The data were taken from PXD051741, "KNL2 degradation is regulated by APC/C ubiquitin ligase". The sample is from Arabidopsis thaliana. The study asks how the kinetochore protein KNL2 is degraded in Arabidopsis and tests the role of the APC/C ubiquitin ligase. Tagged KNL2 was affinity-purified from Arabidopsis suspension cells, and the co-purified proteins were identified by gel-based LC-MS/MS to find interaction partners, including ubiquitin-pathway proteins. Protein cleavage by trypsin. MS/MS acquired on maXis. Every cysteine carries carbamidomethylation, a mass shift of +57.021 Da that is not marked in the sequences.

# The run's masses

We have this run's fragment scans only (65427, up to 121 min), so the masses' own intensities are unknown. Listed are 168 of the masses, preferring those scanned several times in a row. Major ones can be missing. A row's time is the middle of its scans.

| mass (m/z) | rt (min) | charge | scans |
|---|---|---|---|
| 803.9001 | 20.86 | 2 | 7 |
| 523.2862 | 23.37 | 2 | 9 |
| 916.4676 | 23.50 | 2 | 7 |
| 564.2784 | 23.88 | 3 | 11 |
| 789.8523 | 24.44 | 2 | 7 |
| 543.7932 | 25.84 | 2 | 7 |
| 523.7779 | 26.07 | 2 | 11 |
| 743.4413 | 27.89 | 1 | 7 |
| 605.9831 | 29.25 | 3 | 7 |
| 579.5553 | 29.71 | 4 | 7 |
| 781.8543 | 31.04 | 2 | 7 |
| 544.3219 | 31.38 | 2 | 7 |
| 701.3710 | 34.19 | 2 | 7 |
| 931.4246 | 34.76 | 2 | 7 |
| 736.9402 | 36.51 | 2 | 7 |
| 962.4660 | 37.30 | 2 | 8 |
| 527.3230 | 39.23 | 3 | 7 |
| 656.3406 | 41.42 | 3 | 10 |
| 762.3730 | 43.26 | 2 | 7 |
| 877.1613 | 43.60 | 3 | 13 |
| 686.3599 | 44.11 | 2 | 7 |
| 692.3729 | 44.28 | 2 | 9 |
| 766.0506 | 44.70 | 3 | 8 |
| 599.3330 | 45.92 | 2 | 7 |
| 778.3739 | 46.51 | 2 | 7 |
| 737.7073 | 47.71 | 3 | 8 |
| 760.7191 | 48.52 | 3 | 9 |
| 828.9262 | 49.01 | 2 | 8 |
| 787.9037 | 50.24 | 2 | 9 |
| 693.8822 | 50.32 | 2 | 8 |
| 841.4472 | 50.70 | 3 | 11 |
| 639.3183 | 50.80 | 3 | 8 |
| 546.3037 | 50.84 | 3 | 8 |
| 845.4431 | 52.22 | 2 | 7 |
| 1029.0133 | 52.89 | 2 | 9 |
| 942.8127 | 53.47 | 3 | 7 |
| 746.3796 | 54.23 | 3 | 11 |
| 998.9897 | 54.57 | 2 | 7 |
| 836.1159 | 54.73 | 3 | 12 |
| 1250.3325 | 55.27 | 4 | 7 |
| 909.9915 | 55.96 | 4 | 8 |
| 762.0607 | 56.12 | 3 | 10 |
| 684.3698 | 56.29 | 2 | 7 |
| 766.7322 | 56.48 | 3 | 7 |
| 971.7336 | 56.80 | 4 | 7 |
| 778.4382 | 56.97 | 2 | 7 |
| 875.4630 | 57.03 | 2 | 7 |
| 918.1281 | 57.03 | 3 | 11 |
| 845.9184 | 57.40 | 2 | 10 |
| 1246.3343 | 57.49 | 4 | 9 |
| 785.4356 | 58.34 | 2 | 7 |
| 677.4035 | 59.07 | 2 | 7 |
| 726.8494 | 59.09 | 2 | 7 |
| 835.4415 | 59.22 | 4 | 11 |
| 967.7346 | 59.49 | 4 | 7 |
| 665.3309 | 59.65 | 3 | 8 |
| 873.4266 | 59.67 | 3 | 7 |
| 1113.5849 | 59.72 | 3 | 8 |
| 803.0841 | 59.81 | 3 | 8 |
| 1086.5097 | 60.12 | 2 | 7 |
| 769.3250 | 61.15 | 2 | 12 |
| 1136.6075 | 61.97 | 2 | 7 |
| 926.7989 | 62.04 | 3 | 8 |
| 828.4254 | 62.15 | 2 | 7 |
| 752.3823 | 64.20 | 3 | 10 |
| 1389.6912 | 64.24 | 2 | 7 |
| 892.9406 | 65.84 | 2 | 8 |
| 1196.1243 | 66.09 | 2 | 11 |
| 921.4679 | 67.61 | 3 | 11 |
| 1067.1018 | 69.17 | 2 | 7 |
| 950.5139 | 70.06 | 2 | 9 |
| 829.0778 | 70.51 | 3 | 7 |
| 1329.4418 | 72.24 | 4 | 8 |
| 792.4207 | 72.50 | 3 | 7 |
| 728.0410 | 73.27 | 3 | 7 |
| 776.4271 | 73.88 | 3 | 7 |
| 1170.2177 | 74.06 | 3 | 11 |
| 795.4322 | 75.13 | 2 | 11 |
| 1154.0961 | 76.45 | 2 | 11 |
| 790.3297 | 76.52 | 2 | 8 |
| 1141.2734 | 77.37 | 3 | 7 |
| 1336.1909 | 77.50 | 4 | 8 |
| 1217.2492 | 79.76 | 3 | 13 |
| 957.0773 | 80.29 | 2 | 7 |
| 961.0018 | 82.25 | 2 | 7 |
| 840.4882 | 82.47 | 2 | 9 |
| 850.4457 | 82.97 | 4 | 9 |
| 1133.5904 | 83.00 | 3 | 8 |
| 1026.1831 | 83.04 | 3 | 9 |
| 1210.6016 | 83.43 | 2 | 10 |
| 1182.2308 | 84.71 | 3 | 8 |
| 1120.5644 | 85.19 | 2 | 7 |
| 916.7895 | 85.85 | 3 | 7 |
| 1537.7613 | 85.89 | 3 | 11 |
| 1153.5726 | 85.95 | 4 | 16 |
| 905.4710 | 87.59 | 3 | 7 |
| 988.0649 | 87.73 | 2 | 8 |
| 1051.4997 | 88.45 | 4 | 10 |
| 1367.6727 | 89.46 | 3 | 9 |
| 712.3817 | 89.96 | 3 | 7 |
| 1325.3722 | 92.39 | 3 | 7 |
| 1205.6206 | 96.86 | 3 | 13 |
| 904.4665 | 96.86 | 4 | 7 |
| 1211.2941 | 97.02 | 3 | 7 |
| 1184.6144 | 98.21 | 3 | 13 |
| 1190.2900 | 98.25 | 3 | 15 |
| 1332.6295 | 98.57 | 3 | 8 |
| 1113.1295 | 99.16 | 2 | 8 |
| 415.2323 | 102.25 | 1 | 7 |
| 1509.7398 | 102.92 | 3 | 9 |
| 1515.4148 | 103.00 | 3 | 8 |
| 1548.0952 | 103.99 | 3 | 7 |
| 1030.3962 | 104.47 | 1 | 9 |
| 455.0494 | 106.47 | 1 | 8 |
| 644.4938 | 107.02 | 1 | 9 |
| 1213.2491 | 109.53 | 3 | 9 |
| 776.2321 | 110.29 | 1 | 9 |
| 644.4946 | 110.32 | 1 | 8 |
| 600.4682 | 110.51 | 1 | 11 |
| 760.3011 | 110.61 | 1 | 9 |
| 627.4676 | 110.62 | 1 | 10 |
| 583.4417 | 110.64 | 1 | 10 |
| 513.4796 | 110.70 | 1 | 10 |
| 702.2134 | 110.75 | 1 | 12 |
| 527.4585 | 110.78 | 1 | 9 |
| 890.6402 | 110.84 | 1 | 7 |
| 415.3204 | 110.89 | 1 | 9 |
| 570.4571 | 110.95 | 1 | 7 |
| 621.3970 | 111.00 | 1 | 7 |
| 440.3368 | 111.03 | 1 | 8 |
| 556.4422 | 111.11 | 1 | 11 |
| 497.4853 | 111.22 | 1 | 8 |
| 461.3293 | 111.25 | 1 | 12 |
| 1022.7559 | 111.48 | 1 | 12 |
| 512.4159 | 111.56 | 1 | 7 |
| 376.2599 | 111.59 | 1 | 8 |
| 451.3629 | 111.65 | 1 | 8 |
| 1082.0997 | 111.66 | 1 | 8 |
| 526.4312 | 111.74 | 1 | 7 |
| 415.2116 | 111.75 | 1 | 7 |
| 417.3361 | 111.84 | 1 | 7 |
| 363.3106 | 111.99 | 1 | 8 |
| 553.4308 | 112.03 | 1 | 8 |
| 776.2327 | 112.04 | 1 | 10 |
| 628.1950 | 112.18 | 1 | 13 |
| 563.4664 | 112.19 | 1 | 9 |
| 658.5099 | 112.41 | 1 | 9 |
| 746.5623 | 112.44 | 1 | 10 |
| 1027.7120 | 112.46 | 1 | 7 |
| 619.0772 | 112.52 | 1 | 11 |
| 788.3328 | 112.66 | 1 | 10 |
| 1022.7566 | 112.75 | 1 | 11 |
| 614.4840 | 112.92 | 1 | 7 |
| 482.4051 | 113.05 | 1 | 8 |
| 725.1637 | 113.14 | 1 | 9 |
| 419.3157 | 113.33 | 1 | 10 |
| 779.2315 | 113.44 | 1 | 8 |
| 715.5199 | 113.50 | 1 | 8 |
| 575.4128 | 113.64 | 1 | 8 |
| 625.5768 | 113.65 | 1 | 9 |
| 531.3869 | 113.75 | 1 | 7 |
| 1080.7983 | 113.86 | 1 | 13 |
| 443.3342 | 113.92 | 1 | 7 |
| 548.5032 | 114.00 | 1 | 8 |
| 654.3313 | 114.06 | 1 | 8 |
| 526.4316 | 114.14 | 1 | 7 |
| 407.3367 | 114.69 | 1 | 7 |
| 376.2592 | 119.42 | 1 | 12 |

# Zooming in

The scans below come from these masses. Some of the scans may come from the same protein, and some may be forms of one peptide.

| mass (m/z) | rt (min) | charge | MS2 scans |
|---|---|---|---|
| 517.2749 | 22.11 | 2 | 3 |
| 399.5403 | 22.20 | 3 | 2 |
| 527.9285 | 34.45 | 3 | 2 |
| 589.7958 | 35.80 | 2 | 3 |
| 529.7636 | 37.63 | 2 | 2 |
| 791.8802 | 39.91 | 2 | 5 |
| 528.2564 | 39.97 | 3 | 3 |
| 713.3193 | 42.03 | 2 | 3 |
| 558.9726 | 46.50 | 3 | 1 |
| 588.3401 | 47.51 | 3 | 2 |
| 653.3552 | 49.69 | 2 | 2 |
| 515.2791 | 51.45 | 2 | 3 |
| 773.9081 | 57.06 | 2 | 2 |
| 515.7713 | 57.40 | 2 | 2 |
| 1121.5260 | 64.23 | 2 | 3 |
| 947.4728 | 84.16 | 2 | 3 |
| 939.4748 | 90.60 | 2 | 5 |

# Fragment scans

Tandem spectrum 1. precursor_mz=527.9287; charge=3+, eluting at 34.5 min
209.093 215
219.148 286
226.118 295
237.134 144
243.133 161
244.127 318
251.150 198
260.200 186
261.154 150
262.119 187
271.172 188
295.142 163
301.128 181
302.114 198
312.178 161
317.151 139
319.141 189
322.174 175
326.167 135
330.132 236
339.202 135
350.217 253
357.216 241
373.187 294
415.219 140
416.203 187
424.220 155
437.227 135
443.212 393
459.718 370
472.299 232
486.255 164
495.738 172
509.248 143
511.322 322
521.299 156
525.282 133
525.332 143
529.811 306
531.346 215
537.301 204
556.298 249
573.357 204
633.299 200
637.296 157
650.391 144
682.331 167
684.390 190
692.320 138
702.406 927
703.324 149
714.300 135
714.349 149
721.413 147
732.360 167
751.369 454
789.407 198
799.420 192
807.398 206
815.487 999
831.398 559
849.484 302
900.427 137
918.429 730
Top candidate: VFFNGVSPTHYEGK
How sure: fairly high, 90%
Lower-ranked matches: nothing close
Peak labels: y8 (918.429); y7 (831.398); b7 (751.369); y8^2 (459.718); internal GVS (244.127); internal GVS-18 (226.118); a2 (219.148); y5 (633.299); internal FNG (319.141); y7^2 (416.203); y9^2 (509.248); y5^2 (317.151); y8-18 (900.427)

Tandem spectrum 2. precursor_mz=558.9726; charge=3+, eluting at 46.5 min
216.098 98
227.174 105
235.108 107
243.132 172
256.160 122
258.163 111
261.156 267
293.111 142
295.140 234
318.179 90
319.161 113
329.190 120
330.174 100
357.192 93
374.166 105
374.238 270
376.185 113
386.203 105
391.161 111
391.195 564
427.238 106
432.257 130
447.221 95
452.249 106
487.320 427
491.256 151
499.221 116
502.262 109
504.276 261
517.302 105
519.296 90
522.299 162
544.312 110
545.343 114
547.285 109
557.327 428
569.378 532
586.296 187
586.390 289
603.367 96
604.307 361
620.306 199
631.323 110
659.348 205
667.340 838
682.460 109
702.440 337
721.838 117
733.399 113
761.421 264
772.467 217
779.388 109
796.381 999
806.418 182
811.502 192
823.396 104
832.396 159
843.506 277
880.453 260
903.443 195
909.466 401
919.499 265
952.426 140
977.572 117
Top candidate: KYPGGTPMAWVILNK
How sure: high, 99%
Lower-ranked matches: nothing close
Peak labels: y4 (487.320); b6 (604.307); y5 (586.390); y7 (843.506); y3 (374.238); y2 (261.156); y6 (772.467); b9 (903.443); b6-18 (586.296); b5-18^2 (243.132); b8 (832.396); internal GGT (216.098); internal AWV (357.192)

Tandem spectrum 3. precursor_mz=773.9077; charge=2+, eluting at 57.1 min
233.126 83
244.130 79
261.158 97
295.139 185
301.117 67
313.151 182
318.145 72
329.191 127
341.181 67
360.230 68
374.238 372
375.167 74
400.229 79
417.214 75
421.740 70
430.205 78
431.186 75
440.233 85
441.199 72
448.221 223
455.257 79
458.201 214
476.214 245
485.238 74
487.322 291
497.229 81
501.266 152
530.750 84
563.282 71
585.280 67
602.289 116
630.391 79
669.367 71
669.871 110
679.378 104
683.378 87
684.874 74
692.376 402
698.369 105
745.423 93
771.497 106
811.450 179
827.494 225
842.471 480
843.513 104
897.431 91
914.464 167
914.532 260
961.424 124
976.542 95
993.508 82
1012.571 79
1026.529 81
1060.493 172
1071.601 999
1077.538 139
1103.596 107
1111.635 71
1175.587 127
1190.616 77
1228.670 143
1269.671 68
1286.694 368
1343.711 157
Compared with scan 2, this peptide measures about 128.10 Da lighter. Shared peaks include scan 2's y2, y3, y4 and y7. Moved by the same mass: that scan's b6 to 476.214 (b5 here).
Top candidate: YPGGTPMAWVILNK
How sure: high, 99%
Lower-ranked matches: nothing close
Peak labels: y9 (1071.601); y13^2 (692.376); y3 (374.238); y12 (1286.694); y4 (487.322); b5 (476.214); a5 (448.221); b5-18 (458.201); internal PGGT (313.151); b10 (1060.493); b9 (961.424); internal PMAWVI (698.369); y7 (843.513); y2 (261.158); y13-18^2 (683.378); a2 (233.126); y2-17 (244.130); b4 (375.167); b3 (318.145); y12-17 (1269.671)

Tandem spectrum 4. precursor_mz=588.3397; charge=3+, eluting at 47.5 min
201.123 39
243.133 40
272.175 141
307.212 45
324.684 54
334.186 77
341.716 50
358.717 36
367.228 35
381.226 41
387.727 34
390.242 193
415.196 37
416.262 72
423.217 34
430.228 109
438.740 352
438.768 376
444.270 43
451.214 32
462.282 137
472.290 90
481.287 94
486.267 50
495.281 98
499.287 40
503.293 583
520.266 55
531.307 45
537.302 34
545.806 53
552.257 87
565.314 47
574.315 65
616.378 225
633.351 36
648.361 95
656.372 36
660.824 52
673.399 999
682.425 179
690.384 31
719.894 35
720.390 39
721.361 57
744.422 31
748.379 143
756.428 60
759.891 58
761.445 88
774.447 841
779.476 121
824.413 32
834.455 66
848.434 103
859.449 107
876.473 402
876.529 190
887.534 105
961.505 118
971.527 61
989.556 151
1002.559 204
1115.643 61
Top candidate: KPVHWLDITGLSQLR
How sure: high, 99%
Lower-ranked matches: nothing close
Peak labels: y6 (673.399); y7 (774.447); y4 (503.293); b7 (876.473); b7^2 (438.740); y5 (616.378); y9 (1002.559); b8 (989.556); internal PVHWLD (748.379); b4 (462.282); b7-17^2 (430.228); b7-17 (859.449); y8 (887.534); b8^2 (495.281); b5 (648.361); b6 (761.445); internal HWLD (552.257); internal PVH (334.186); y3 (416.262); b10^2 (574.315); y10 (1115.643); internal PVHW (520.266); b5^2 (324.684); b9^2 (545.806); y4-17 (486.267); b10-18^2 (565.314); b3-18 (307.212); y8^2 (444.270); b6^2 (381.226); internal LS (201.123); y12^2+i (720.390); internal WLD (415.196); internal PVHWL (633.351); y6-17 (656.372); y12^2 (719.894); y7^2 (387.727); internal VHW (423.217); b6-17 (744.422)

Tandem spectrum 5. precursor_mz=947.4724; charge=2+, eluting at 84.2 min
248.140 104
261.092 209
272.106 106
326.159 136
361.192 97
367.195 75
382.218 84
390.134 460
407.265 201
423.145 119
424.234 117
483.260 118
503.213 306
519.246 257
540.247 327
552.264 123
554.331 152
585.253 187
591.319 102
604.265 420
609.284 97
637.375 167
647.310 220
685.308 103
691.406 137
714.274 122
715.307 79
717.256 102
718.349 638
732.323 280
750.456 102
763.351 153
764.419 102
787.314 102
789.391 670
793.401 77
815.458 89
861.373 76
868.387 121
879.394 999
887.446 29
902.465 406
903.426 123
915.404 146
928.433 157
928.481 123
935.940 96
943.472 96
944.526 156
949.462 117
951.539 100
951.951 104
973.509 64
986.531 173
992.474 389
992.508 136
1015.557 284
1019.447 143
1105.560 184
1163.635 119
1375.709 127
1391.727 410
Top candidate: [+42.0106]-AM[+15.9949]EITQFLLAAQSADAR
How sure: high, 99%
Lower-ranked matches: nothing close
Peak labels: b7 (879.394); y8 (789.391); y7 (718.349); b3 (390.134); b5 (604.265); y13 (1391.727); y9 (902.465); b8 (992.474); b4 (503.213); y10 (1015.557); b6 (732.323); y5 (519.246); y6 (647.310); b2 (261.092); b9 (1105.560); b12 (1375.709); b8-64 (928.481); b6-17 (715.307); b7-18 (861.373)

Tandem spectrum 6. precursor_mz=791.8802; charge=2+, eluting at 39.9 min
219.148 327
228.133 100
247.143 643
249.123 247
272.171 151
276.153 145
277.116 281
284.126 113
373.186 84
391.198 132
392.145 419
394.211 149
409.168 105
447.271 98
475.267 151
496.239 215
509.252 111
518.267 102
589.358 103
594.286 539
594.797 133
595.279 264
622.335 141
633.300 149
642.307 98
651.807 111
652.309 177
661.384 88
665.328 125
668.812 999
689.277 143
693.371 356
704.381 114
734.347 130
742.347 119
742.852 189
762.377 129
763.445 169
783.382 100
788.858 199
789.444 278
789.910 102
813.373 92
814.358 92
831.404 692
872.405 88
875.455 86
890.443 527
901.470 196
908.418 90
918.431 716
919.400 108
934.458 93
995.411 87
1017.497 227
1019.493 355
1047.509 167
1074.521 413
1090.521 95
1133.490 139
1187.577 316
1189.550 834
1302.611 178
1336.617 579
Against scan 1, this peptide measures about 0.98 Da heavier. Recurring here: scan 1's y5, y7, y8 and y9^2.
Top candidate: VFFN[+0.9840]GVSPTHYEGK
How sure: high, 99%
Lower-ranked matches: nothing close
Peak labels: y12^2 (668.812); y11 (1189.550); y8 (918.431); y7 (831.404); b2 (247.143); y12 (1336.617); y10 (1074.521); a2 (219.148); y11^2 (595.279); y9 (1017.497); y4 (496.239); y13^2+i (742.852); y5 (633.300); b3 (394.211); y6 (734.347); b6 (665.328); y13^2 (742.347); y9^2 (509.252)

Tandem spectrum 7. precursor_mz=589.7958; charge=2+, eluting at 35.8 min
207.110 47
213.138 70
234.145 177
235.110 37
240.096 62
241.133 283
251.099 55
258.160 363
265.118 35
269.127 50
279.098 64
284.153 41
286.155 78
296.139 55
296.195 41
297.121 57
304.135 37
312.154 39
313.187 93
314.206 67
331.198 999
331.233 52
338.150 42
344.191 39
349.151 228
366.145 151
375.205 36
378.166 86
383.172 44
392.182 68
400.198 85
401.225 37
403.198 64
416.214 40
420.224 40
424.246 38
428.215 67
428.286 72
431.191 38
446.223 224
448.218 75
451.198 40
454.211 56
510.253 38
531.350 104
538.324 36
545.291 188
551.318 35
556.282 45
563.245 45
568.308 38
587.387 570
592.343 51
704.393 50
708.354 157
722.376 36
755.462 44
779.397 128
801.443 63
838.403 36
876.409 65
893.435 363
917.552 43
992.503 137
Top candidate: WVNAYVDPSK
How sure: high, 99%
Lower-ranked matches: nothing close
Peak labels: y3 (331.198); y8 (893.435); a2 (258.160); internal NAY (349.151); y4 (446.223); y5 (545.291); y2 (234.145); y6 (708.354); y9 (992.503); y7 (779.397); y3-18 (313.187); internal YVD (378.166); b3 (400.198); b2 (286.155); internal VNAY (448.218); y4-18 (428.215); y8-17 (876.409); b4-17 (454.211); internal AY-28 (207.110); b3-17 (383.172); internal VDP (312.154); internal AY (235.110)

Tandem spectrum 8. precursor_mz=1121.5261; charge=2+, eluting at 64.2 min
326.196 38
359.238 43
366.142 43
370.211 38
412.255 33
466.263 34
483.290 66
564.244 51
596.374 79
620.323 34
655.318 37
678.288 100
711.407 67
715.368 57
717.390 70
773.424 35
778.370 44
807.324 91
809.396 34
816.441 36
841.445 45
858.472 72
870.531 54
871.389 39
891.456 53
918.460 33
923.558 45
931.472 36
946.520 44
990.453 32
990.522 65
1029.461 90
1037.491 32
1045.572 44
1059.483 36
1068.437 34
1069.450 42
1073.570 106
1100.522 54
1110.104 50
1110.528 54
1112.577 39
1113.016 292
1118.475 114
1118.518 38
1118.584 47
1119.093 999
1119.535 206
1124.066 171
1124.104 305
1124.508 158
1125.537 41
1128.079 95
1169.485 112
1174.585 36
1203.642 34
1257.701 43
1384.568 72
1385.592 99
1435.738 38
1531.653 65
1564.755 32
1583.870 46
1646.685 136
Top candidate: ALLNALDFSQTNFENEMER
How sure: high, 99%
Lower-ranked matches: nothing close
Peak labels: parent-17^2 (1113.016); y13 (1646.685); y9 (1169.485); b10 (1073.570); y5 (678.288); y6 (807.324); y17^2 (1029.461); b6 (596.374); b8 (858.472); y11 (1384.568); b7 (711.407); b5 (483.290); y12 (1531.653); y4 (564.244); b8-17 (841.445); a10 (1045.572); y14-18^2 (871.389); b13 (1435.738); y8 (1068.437); b5-17 (466.263); b4 (412.255); b14 (1564.755)

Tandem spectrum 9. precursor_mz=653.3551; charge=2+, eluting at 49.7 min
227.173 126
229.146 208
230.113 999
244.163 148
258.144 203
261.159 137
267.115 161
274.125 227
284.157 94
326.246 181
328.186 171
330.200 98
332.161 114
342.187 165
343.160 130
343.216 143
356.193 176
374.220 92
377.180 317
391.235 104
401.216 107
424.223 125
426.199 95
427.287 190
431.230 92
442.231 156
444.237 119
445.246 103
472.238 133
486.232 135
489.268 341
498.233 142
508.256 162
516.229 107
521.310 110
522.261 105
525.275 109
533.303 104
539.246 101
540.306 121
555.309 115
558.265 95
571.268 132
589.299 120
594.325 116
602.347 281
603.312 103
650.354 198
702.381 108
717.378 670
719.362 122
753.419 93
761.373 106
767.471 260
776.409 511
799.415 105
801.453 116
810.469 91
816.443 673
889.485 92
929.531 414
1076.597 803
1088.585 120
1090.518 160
Top candidate: TQFLVDLNVEK
How sure: high, 99%
Lower-ranked matches: nothing close
Peak labels: b2 (230.113); y9 (1076.597); y7 (816.443); y6 (717.378); y8 (929.531); y4 (489.268); b3 (377.180); y5 (602.347); y2-18 (258.144); internal LVD (328.186); internal VDLN (442.231); internal FL (261.159); y4-17 (472.238); internal DLN (343.160); y10-17^2 (594.325); y7-17 (799.415)

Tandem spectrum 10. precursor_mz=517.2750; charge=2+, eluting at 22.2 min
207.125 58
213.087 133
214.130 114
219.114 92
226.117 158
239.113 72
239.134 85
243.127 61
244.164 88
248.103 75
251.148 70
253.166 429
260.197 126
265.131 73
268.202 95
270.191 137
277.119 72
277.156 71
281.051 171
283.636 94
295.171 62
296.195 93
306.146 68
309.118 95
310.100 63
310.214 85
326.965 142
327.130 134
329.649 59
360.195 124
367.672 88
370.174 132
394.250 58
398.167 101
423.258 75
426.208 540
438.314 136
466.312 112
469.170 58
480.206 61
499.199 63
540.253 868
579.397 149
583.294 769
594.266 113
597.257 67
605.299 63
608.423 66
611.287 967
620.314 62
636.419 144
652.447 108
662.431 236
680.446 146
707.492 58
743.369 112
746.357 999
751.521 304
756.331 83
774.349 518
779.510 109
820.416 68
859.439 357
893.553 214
Top candidate: GRPDNAYLK
How sure: fairly high, 95%
Lower-ranked matches: nothing close
Peak labels: a7 (746.357); b6 (611.287); b5 (540.253); a6 (583.294); b4 (426.208); b7 (774.349); internal PDN (327.130); y2 (260.197); b2 (214.130); b6-17 (594.266); internal PDNA (398.167); y3 (423.258); b6^2 (306.146); y7 (820.416)

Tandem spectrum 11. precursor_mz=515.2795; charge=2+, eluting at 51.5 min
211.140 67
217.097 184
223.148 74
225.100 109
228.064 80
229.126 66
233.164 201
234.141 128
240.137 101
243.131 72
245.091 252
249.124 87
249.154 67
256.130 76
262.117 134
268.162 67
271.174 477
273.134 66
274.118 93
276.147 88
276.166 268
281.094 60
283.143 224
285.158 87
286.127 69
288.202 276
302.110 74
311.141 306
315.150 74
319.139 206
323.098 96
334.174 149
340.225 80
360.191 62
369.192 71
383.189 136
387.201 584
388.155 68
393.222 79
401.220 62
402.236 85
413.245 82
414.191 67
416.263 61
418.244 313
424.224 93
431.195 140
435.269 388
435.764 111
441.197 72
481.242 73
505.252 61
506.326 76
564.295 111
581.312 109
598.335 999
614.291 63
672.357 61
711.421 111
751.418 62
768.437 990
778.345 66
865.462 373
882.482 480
Top candidate: FNGLYFLR
How sure: high, 99%
Lower-ranked matches: nothing close
Peak labels: y4 (598.335); y6 (768.437); y7 (882.482); y2-17 (271.174); y3 (435.269); y7-17 (865.462); y3-17 (418.244); internal YF (311.141); y2 (288.202); b2-17 (245.091); internal YF-28 (283.143); b3 (319.139); internal GLY (334.174); b2 (262.117); y5 (711.421); y4-17 (581.312); internal LYF (424.224); b3-17 (302.110); internal GLYF (481.242); y6-17 (751.418)

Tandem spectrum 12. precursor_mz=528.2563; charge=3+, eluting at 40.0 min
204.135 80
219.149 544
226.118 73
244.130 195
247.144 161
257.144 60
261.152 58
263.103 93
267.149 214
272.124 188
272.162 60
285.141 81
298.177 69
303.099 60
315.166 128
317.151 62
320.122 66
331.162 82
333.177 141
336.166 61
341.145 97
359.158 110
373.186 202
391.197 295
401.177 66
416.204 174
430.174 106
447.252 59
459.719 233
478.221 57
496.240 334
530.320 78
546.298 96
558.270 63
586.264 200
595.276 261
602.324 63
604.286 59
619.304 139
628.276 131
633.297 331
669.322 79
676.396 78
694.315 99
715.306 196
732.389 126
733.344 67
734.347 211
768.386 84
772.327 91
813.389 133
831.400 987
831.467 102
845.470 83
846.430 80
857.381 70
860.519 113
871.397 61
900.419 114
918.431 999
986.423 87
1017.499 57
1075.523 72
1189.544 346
Same neutral mass as scan 6, at another charge and at about the same time. The peaks in common include scan 6's y4, y5, y6, y7, y8, y9, y11 and y11^2.
Top candidate: VFFN[+0.9840]GVSPTHYEGK
How sure: fairly high, 95%
Lower-ranked matches: nothing close
Peak labels: y8 (918.431); y7 (831.400); a2 (219.149); y11 (1189.544); y4 (496.240); y5 (633.297); y11^2 (595.276); y8^2 (459.719); y6 (734.347); internal GVS (244.130); internal N[+0.9840]GV (272.124); y7^2 (416.204); b2 (247.144); y3 (333.177); y7-18 (813.389); internal PTHYE (628.276); y3-18 (315.166); y8-18 (900.419); internal N[+0.9840]GVS (359.158); internal HYE (430.174); internal FN[+0.9840] (263.103); y2 (204.135); internal GVS-18 (226.118); y13-18^2 (733.344); internal FN[+0.9840]G (320.122); y5^2 (317.151); internal PTH (336.166); y9 (1017.499)

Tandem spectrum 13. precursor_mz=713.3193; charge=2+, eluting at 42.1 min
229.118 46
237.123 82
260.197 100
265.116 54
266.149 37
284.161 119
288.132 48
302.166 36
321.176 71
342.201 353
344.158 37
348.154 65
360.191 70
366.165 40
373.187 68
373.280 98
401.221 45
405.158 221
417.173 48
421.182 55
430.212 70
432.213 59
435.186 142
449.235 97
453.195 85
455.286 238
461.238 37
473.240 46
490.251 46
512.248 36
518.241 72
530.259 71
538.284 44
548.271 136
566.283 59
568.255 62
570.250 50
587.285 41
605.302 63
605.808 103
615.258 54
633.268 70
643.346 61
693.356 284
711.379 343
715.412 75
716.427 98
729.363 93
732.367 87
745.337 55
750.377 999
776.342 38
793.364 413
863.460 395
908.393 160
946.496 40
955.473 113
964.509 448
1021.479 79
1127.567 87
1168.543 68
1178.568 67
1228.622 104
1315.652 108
Top candidate: CPFIDPQFNCK
How sure: high, 99%
Lower-ranked matches: nothing close
Peak labels: y6 (793.364); b3 (405.158); y7 (908.393); y8 (1021.479); b4 (518.241); b5 (633.268); y9 (1168.543); y4 (568.255); y3 (421.182); b5-18 (615.258); y6-17 (776.342)

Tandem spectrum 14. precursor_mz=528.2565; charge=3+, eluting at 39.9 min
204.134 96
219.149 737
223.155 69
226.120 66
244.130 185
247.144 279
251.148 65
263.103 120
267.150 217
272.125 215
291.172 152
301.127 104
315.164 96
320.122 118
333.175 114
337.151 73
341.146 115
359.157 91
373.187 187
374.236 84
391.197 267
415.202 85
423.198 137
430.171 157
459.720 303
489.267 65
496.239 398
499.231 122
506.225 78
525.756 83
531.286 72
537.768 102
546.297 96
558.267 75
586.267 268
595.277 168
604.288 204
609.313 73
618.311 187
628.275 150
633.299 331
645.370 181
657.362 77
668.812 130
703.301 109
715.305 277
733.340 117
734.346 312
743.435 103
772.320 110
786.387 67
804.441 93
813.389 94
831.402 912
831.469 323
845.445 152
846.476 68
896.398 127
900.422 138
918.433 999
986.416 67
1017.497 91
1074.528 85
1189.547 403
Same precursor as scan 12 and at about the same time. The peaks in common include that scan's y5, y6, y7, y8, y8^2, y9, y11 and y11^2.
Top candidate: VFFN[+0.9840]GVSPTHYEGK
How sure: high, 99%
Lower-ranked matches: nothing close
Peak labels: y8 (918.433); y7 (831.402); a2 (219.149); y11 (1189.547); y4 (496.239); y5 (633.299); y6 (734.346); y8^2 (459.720); b2 (247.144); y11-18^2 (586.267); internal N[+0.9840]GV (272.125); internal GVS (244.130); y11^2 (595.277); internal HYE (430.171); internal PTHYE (628.275); y8-18 (900.422); internal SPTH (423.198); y12^2 (668.812); internal PTHY (499.231); internal FN[+0.9840] (263.103); internal FN[+0.9840]G (320.122); y13-18^2 (733.340); y3 (333.175); internal HY (301.127); y10^2 (537.768); y3-18 (315.164); y2 (204.134); y7-18 (813.389); y9 (1017.497); internal N[+0.9840]GVS (359.157); y10 (1074.528); internal GVS-18 (226.120)

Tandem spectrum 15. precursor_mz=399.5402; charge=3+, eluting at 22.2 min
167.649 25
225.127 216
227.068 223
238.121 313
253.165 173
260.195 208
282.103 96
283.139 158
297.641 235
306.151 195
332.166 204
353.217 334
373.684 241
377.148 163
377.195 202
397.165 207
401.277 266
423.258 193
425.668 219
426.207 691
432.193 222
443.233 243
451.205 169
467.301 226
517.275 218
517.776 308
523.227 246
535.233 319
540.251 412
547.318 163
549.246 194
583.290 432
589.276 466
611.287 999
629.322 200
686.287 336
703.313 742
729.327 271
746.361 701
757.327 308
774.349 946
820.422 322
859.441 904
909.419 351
Relative to scan 10, the neutral mass is about 163.06 Da heavier. Shared peaks include scan 10's y2, y3 and y7. Shifted by that mass: scan 10's b2 to 377.195 (b3 here), b4 to 589.276 (b5 here), b5 to 703.313 (b6 here), b6 to 774.349 (b7 here).
Top candidate: YGRPDNAYLK
How sure: high, 99%
Lower-ranked matches: nothing close
Peak labels: b7 (774.349); b6 (703.313); a7 (746.361); internal GRPD (426.207); b5 (589.276); b6-17 (686.287); y7 (820.422); b7-17 (757.327); y9^2 (517.275); y2 (260.195); b3 (377.195); y3 (423.258)

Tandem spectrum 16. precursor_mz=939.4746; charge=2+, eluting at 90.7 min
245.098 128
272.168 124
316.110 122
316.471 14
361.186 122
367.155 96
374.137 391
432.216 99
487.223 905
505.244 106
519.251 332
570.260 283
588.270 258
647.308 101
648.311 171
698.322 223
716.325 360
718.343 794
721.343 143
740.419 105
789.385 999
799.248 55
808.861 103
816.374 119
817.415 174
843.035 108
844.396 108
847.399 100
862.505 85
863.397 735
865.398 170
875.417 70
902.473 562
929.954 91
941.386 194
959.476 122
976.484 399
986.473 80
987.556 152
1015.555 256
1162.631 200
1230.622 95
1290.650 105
Relative to scan 5, this peptide measures about 16.00 Da lighter. Shared peaks include scan 5's y5, y6, y7, y8, y9 and y10. Moved by the same mass: scan 5's b2 to 245.098, b3 to 374.137, b4 to 487.223, b5 to 588.270, b6 to 716.325.
Top candidate: [+42.0106]-AMEITQFLLAAQSADAR
How sure: high, 99%
Lower-ranked matches: nothing close
Peak labels: y8 (789.385); b4 (487.223); y7 (718.343); b7 (863.397); y9 (902.473); b8 (976.484); b3 (374.137); b6 (716.325); y5 (519.251); b5-18 (570.260); b5 (588.270); y10 (1015.555); b6-18 (698.322); y11 (1162.631); y15^2 (817.415); b2 (245.098); y3 (361.186); y6 (647.308); y4 (432.216)

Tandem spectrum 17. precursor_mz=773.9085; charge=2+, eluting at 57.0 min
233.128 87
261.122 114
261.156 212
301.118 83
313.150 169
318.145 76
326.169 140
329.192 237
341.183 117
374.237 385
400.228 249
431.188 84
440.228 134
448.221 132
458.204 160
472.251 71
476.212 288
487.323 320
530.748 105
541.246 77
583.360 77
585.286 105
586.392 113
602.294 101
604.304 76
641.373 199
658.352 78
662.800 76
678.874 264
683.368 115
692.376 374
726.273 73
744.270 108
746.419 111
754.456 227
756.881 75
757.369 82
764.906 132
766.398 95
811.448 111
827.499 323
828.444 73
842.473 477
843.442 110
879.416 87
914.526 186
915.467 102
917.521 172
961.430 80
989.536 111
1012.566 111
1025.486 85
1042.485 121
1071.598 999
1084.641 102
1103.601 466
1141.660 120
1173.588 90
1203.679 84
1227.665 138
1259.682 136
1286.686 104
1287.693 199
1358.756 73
Same precursor as scan 3 and at about the same time. Recurring here: scan 3's b5, b9, y2, y3, y4, y9, y12 and y13^2.
Top candidate: YPGGTPMAWVILNK
How sure: high, 99%
Lower-ranked matches: nothing close
Peak labels: y9 (1071.598); y3 (374.237); y13^2 (692.376); y4 (487.323); b5 (476.212); y2 (261.156); internal PGGT (313.150); b5-18 (458.204); parent-18^2 (764.906); a5 (448.221); b10-18 (1042.485); y13-18^2 (683.368); b2 (261.122); y5 (586.392); internal PMAWV (585.286); y12 (1286.686); b11 (1173.588); a2 (233.128); b9 (961.430); internal PGGTPM (541.246); b3 (318.145)

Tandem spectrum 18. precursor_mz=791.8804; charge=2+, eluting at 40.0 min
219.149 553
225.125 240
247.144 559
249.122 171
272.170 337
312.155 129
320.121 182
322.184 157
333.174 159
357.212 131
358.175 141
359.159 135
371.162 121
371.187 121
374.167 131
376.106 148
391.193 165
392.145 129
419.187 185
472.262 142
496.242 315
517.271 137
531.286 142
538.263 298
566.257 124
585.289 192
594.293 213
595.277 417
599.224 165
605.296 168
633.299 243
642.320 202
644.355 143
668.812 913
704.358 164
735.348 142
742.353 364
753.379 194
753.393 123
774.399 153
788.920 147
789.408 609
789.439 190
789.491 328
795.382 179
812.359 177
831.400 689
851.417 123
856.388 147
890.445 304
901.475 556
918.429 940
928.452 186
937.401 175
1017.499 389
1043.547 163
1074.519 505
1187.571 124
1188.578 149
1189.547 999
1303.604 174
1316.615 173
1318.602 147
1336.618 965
Same precursor as scan 6 and at about the same time. Shared peaks include that scan's y8, y9, y10, y11, y11^2, y12, y12^2 and y13^2.
Top candidate: VFFN[+0.9840]GVSPTHYEGK
How sure: high, 99%
Lower-ranked matches: nothing close
Peak labels: y11 (1189.547); y12 (1336.618); y8 (918.429); y12^2 (668.812); y7 (831.400); b2 (247.144); a2 (219.149); y10 (1074.519); y11^2 (595.277); y9 (1017.499); y13^2 (742.353); y4 (496.242); a5 (538.263); y5 (633.299); y3 (333.174); y12-18 (1318.602); b5 (566.257)

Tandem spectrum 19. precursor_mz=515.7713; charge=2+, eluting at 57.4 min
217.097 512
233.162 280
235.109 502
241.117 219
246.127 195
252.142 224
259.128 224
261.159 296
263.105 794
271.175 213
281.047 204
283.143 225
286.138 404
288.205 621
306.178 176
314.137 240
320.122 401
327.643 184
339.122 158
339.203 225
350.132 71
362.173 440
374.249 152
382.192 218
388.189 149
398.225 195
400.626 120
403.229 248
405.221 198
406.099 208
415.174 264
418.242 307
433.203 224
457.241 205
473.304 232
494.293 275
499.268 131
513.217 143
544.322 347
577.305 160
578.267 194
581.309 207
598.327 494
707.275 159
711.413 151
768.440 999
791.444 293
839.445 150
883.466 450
Against scan 11, this peptide measures about 0.98 Da heavier. Recurring here: scan 11's y2, y4, y5 and y6. Moved by the same mass: scan 11's b2 to 263.105, b3 to 320.122, y7 to 883.466.
Top candidate: FN[+0.9840]GLYFLR
How sure: high, 99%
Lower-ranked matches: nothing close
Peak labels: y6 (768.440); b2 (263.105); y2 (288.205); a2 (235.109); y4 (598.327); y7 (883.466); internal N[+0.9840]GL (286.138); b3 (320.122); y3-17 (418.242); internal FL (261.159); internal FL-28 (233.162); b4 (433.203); y2-17 (271.175); y4-17 (581.309); b5-18 (578.267); y5 (711.413)

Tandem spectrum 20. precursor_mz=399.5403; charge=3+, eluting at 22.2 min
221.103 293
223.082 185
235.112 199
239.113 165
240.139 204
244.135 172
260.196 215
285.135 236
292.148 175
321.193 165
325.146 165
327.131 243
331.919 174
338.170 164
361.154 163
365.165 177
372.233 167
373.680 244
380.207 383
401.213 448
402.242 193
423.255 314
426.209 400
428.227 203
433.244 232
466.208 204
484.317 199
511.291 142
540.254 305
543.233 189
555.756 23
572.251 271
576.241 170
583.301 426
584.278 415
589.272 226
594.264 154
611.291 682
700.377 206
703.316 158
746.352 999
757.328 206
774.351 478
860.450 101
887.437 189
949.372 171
Same precursor as scan 15 and at about the same time. The peaks in common include scan 15's b5, b6, b7, y2 and y3.
Top candidate: YGRPDNAYLK
How sure: fairly high, 90%
Lower-ranked matches: nothing close
Peak labels: a7 (746.352); b7 (774.351); y3 (423.255); b5-17 (572.251); b5 (589.272); y2 (260.196); b7-17 (757.328); b6 (703.316)

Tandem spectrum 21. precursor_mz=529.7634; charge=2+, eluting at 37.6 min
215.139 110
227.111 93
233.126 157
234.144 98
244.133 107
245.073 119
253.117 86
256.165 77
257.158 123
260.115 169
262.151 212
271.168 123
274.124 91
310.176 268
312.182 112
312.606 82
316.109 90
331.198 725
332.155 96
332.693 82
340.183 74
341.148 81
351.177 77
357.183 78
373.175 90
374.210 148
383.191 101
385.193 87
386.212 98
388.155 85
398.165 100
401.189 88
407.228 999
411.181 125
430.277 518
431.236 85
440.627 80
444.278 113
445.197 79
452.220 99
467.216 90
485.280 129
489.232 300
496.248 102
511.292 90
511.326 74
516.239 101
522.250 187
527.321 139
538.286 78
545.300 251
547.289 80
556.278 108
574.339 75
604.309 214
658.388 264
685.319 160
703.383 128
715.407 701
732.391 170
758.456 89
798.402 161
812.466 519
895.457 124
Top candidate: YPLYDPYK
How sure: high, 99%
Lower-ranked matches: nothing close
Peak labels: y3 (407.228); internal PLYD (489.232); y2 (310.176); y4 (522.250); y6 (798.402); y5 (685.319); a2 (233.126); b3 (374.210); y7 (895.457); y4-17^2 (253.117)

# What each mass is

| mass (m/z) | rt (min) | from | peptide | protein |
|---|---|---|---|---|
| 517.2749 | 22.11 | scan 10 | GRPDNAYLK | TBL39 |
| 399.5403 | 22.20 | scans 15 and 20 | YGRPDNAYLK | TBL39 |
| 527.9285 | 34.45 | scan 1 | VFFNGVSPTHYEGK | TBL39 |
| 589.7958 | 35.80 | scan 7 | WVNAYVDPSK | TBL39 |
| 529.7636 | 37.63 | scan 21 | YPLYDPYK | TBL39 |
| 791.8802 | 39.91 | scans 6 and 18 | VFFN[+0.9840]GVSPTHYEGK | TBL39 |
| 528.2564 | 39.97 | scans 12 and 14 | VFFN[+0.9840]GVSPTHYEGK | TBL39 |
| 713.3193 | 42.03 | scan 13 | CPFIDPQFNCK | TBL39 |
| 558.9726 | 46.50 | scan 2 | KYPGGTPMAWVILNK | TBL39 |
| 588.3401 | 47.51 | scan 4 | KPVHWLDITGLSQLR | TBL39 |
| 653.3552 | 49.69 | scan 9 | TQFLVDLNVEK | TBL39 |
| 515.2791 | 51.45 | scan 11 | FNGLYFLR | TBL39 |
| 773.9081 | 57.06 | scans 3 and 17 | YPGGTPMAWVILNK | TBL39 |
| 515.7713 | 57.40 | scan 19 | FN[+0.9840]GLYFLR | TBL39 |
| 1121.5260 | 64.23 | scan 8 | ALLNALDFSQTNFENEMER | Importin N-terminal domain-containing protein (A0A178V8H5) |
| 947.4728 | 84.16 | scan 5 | [+42.0106]-AM[+15.9949]EITQFLLAAQSADAR | Importin N-terminal domain-containing protein (A0A178V8H5) |
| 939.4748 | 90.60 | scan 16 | [+42.0106]-AMEITQFLLAAQSADAR | Importin N-terminal domain-containing protein (A0A178V8H5) |

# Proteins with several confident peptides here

- Scans 1, 2, 3, 4, 6, 7, 9, 10, 11, 12, 13, 14, 15, 17, 18, 19, 20 and 21: 11 peptides of Protein trichome birefringence-like 39 (TBL39, Q9SIN2). These scans cover residues 60-78, 80-89, 102-109, 169-179, 247-256, 259-272, 292-306 and 313-327 of its 367 residues.
- Scans 5, 8 and 16: 2 peptides of Importin N-terminal domain-containing protein (AXX17_At3g08520, A0A178V8H5). These scans cover residues 2-18 and 201-219 of its 871 residues.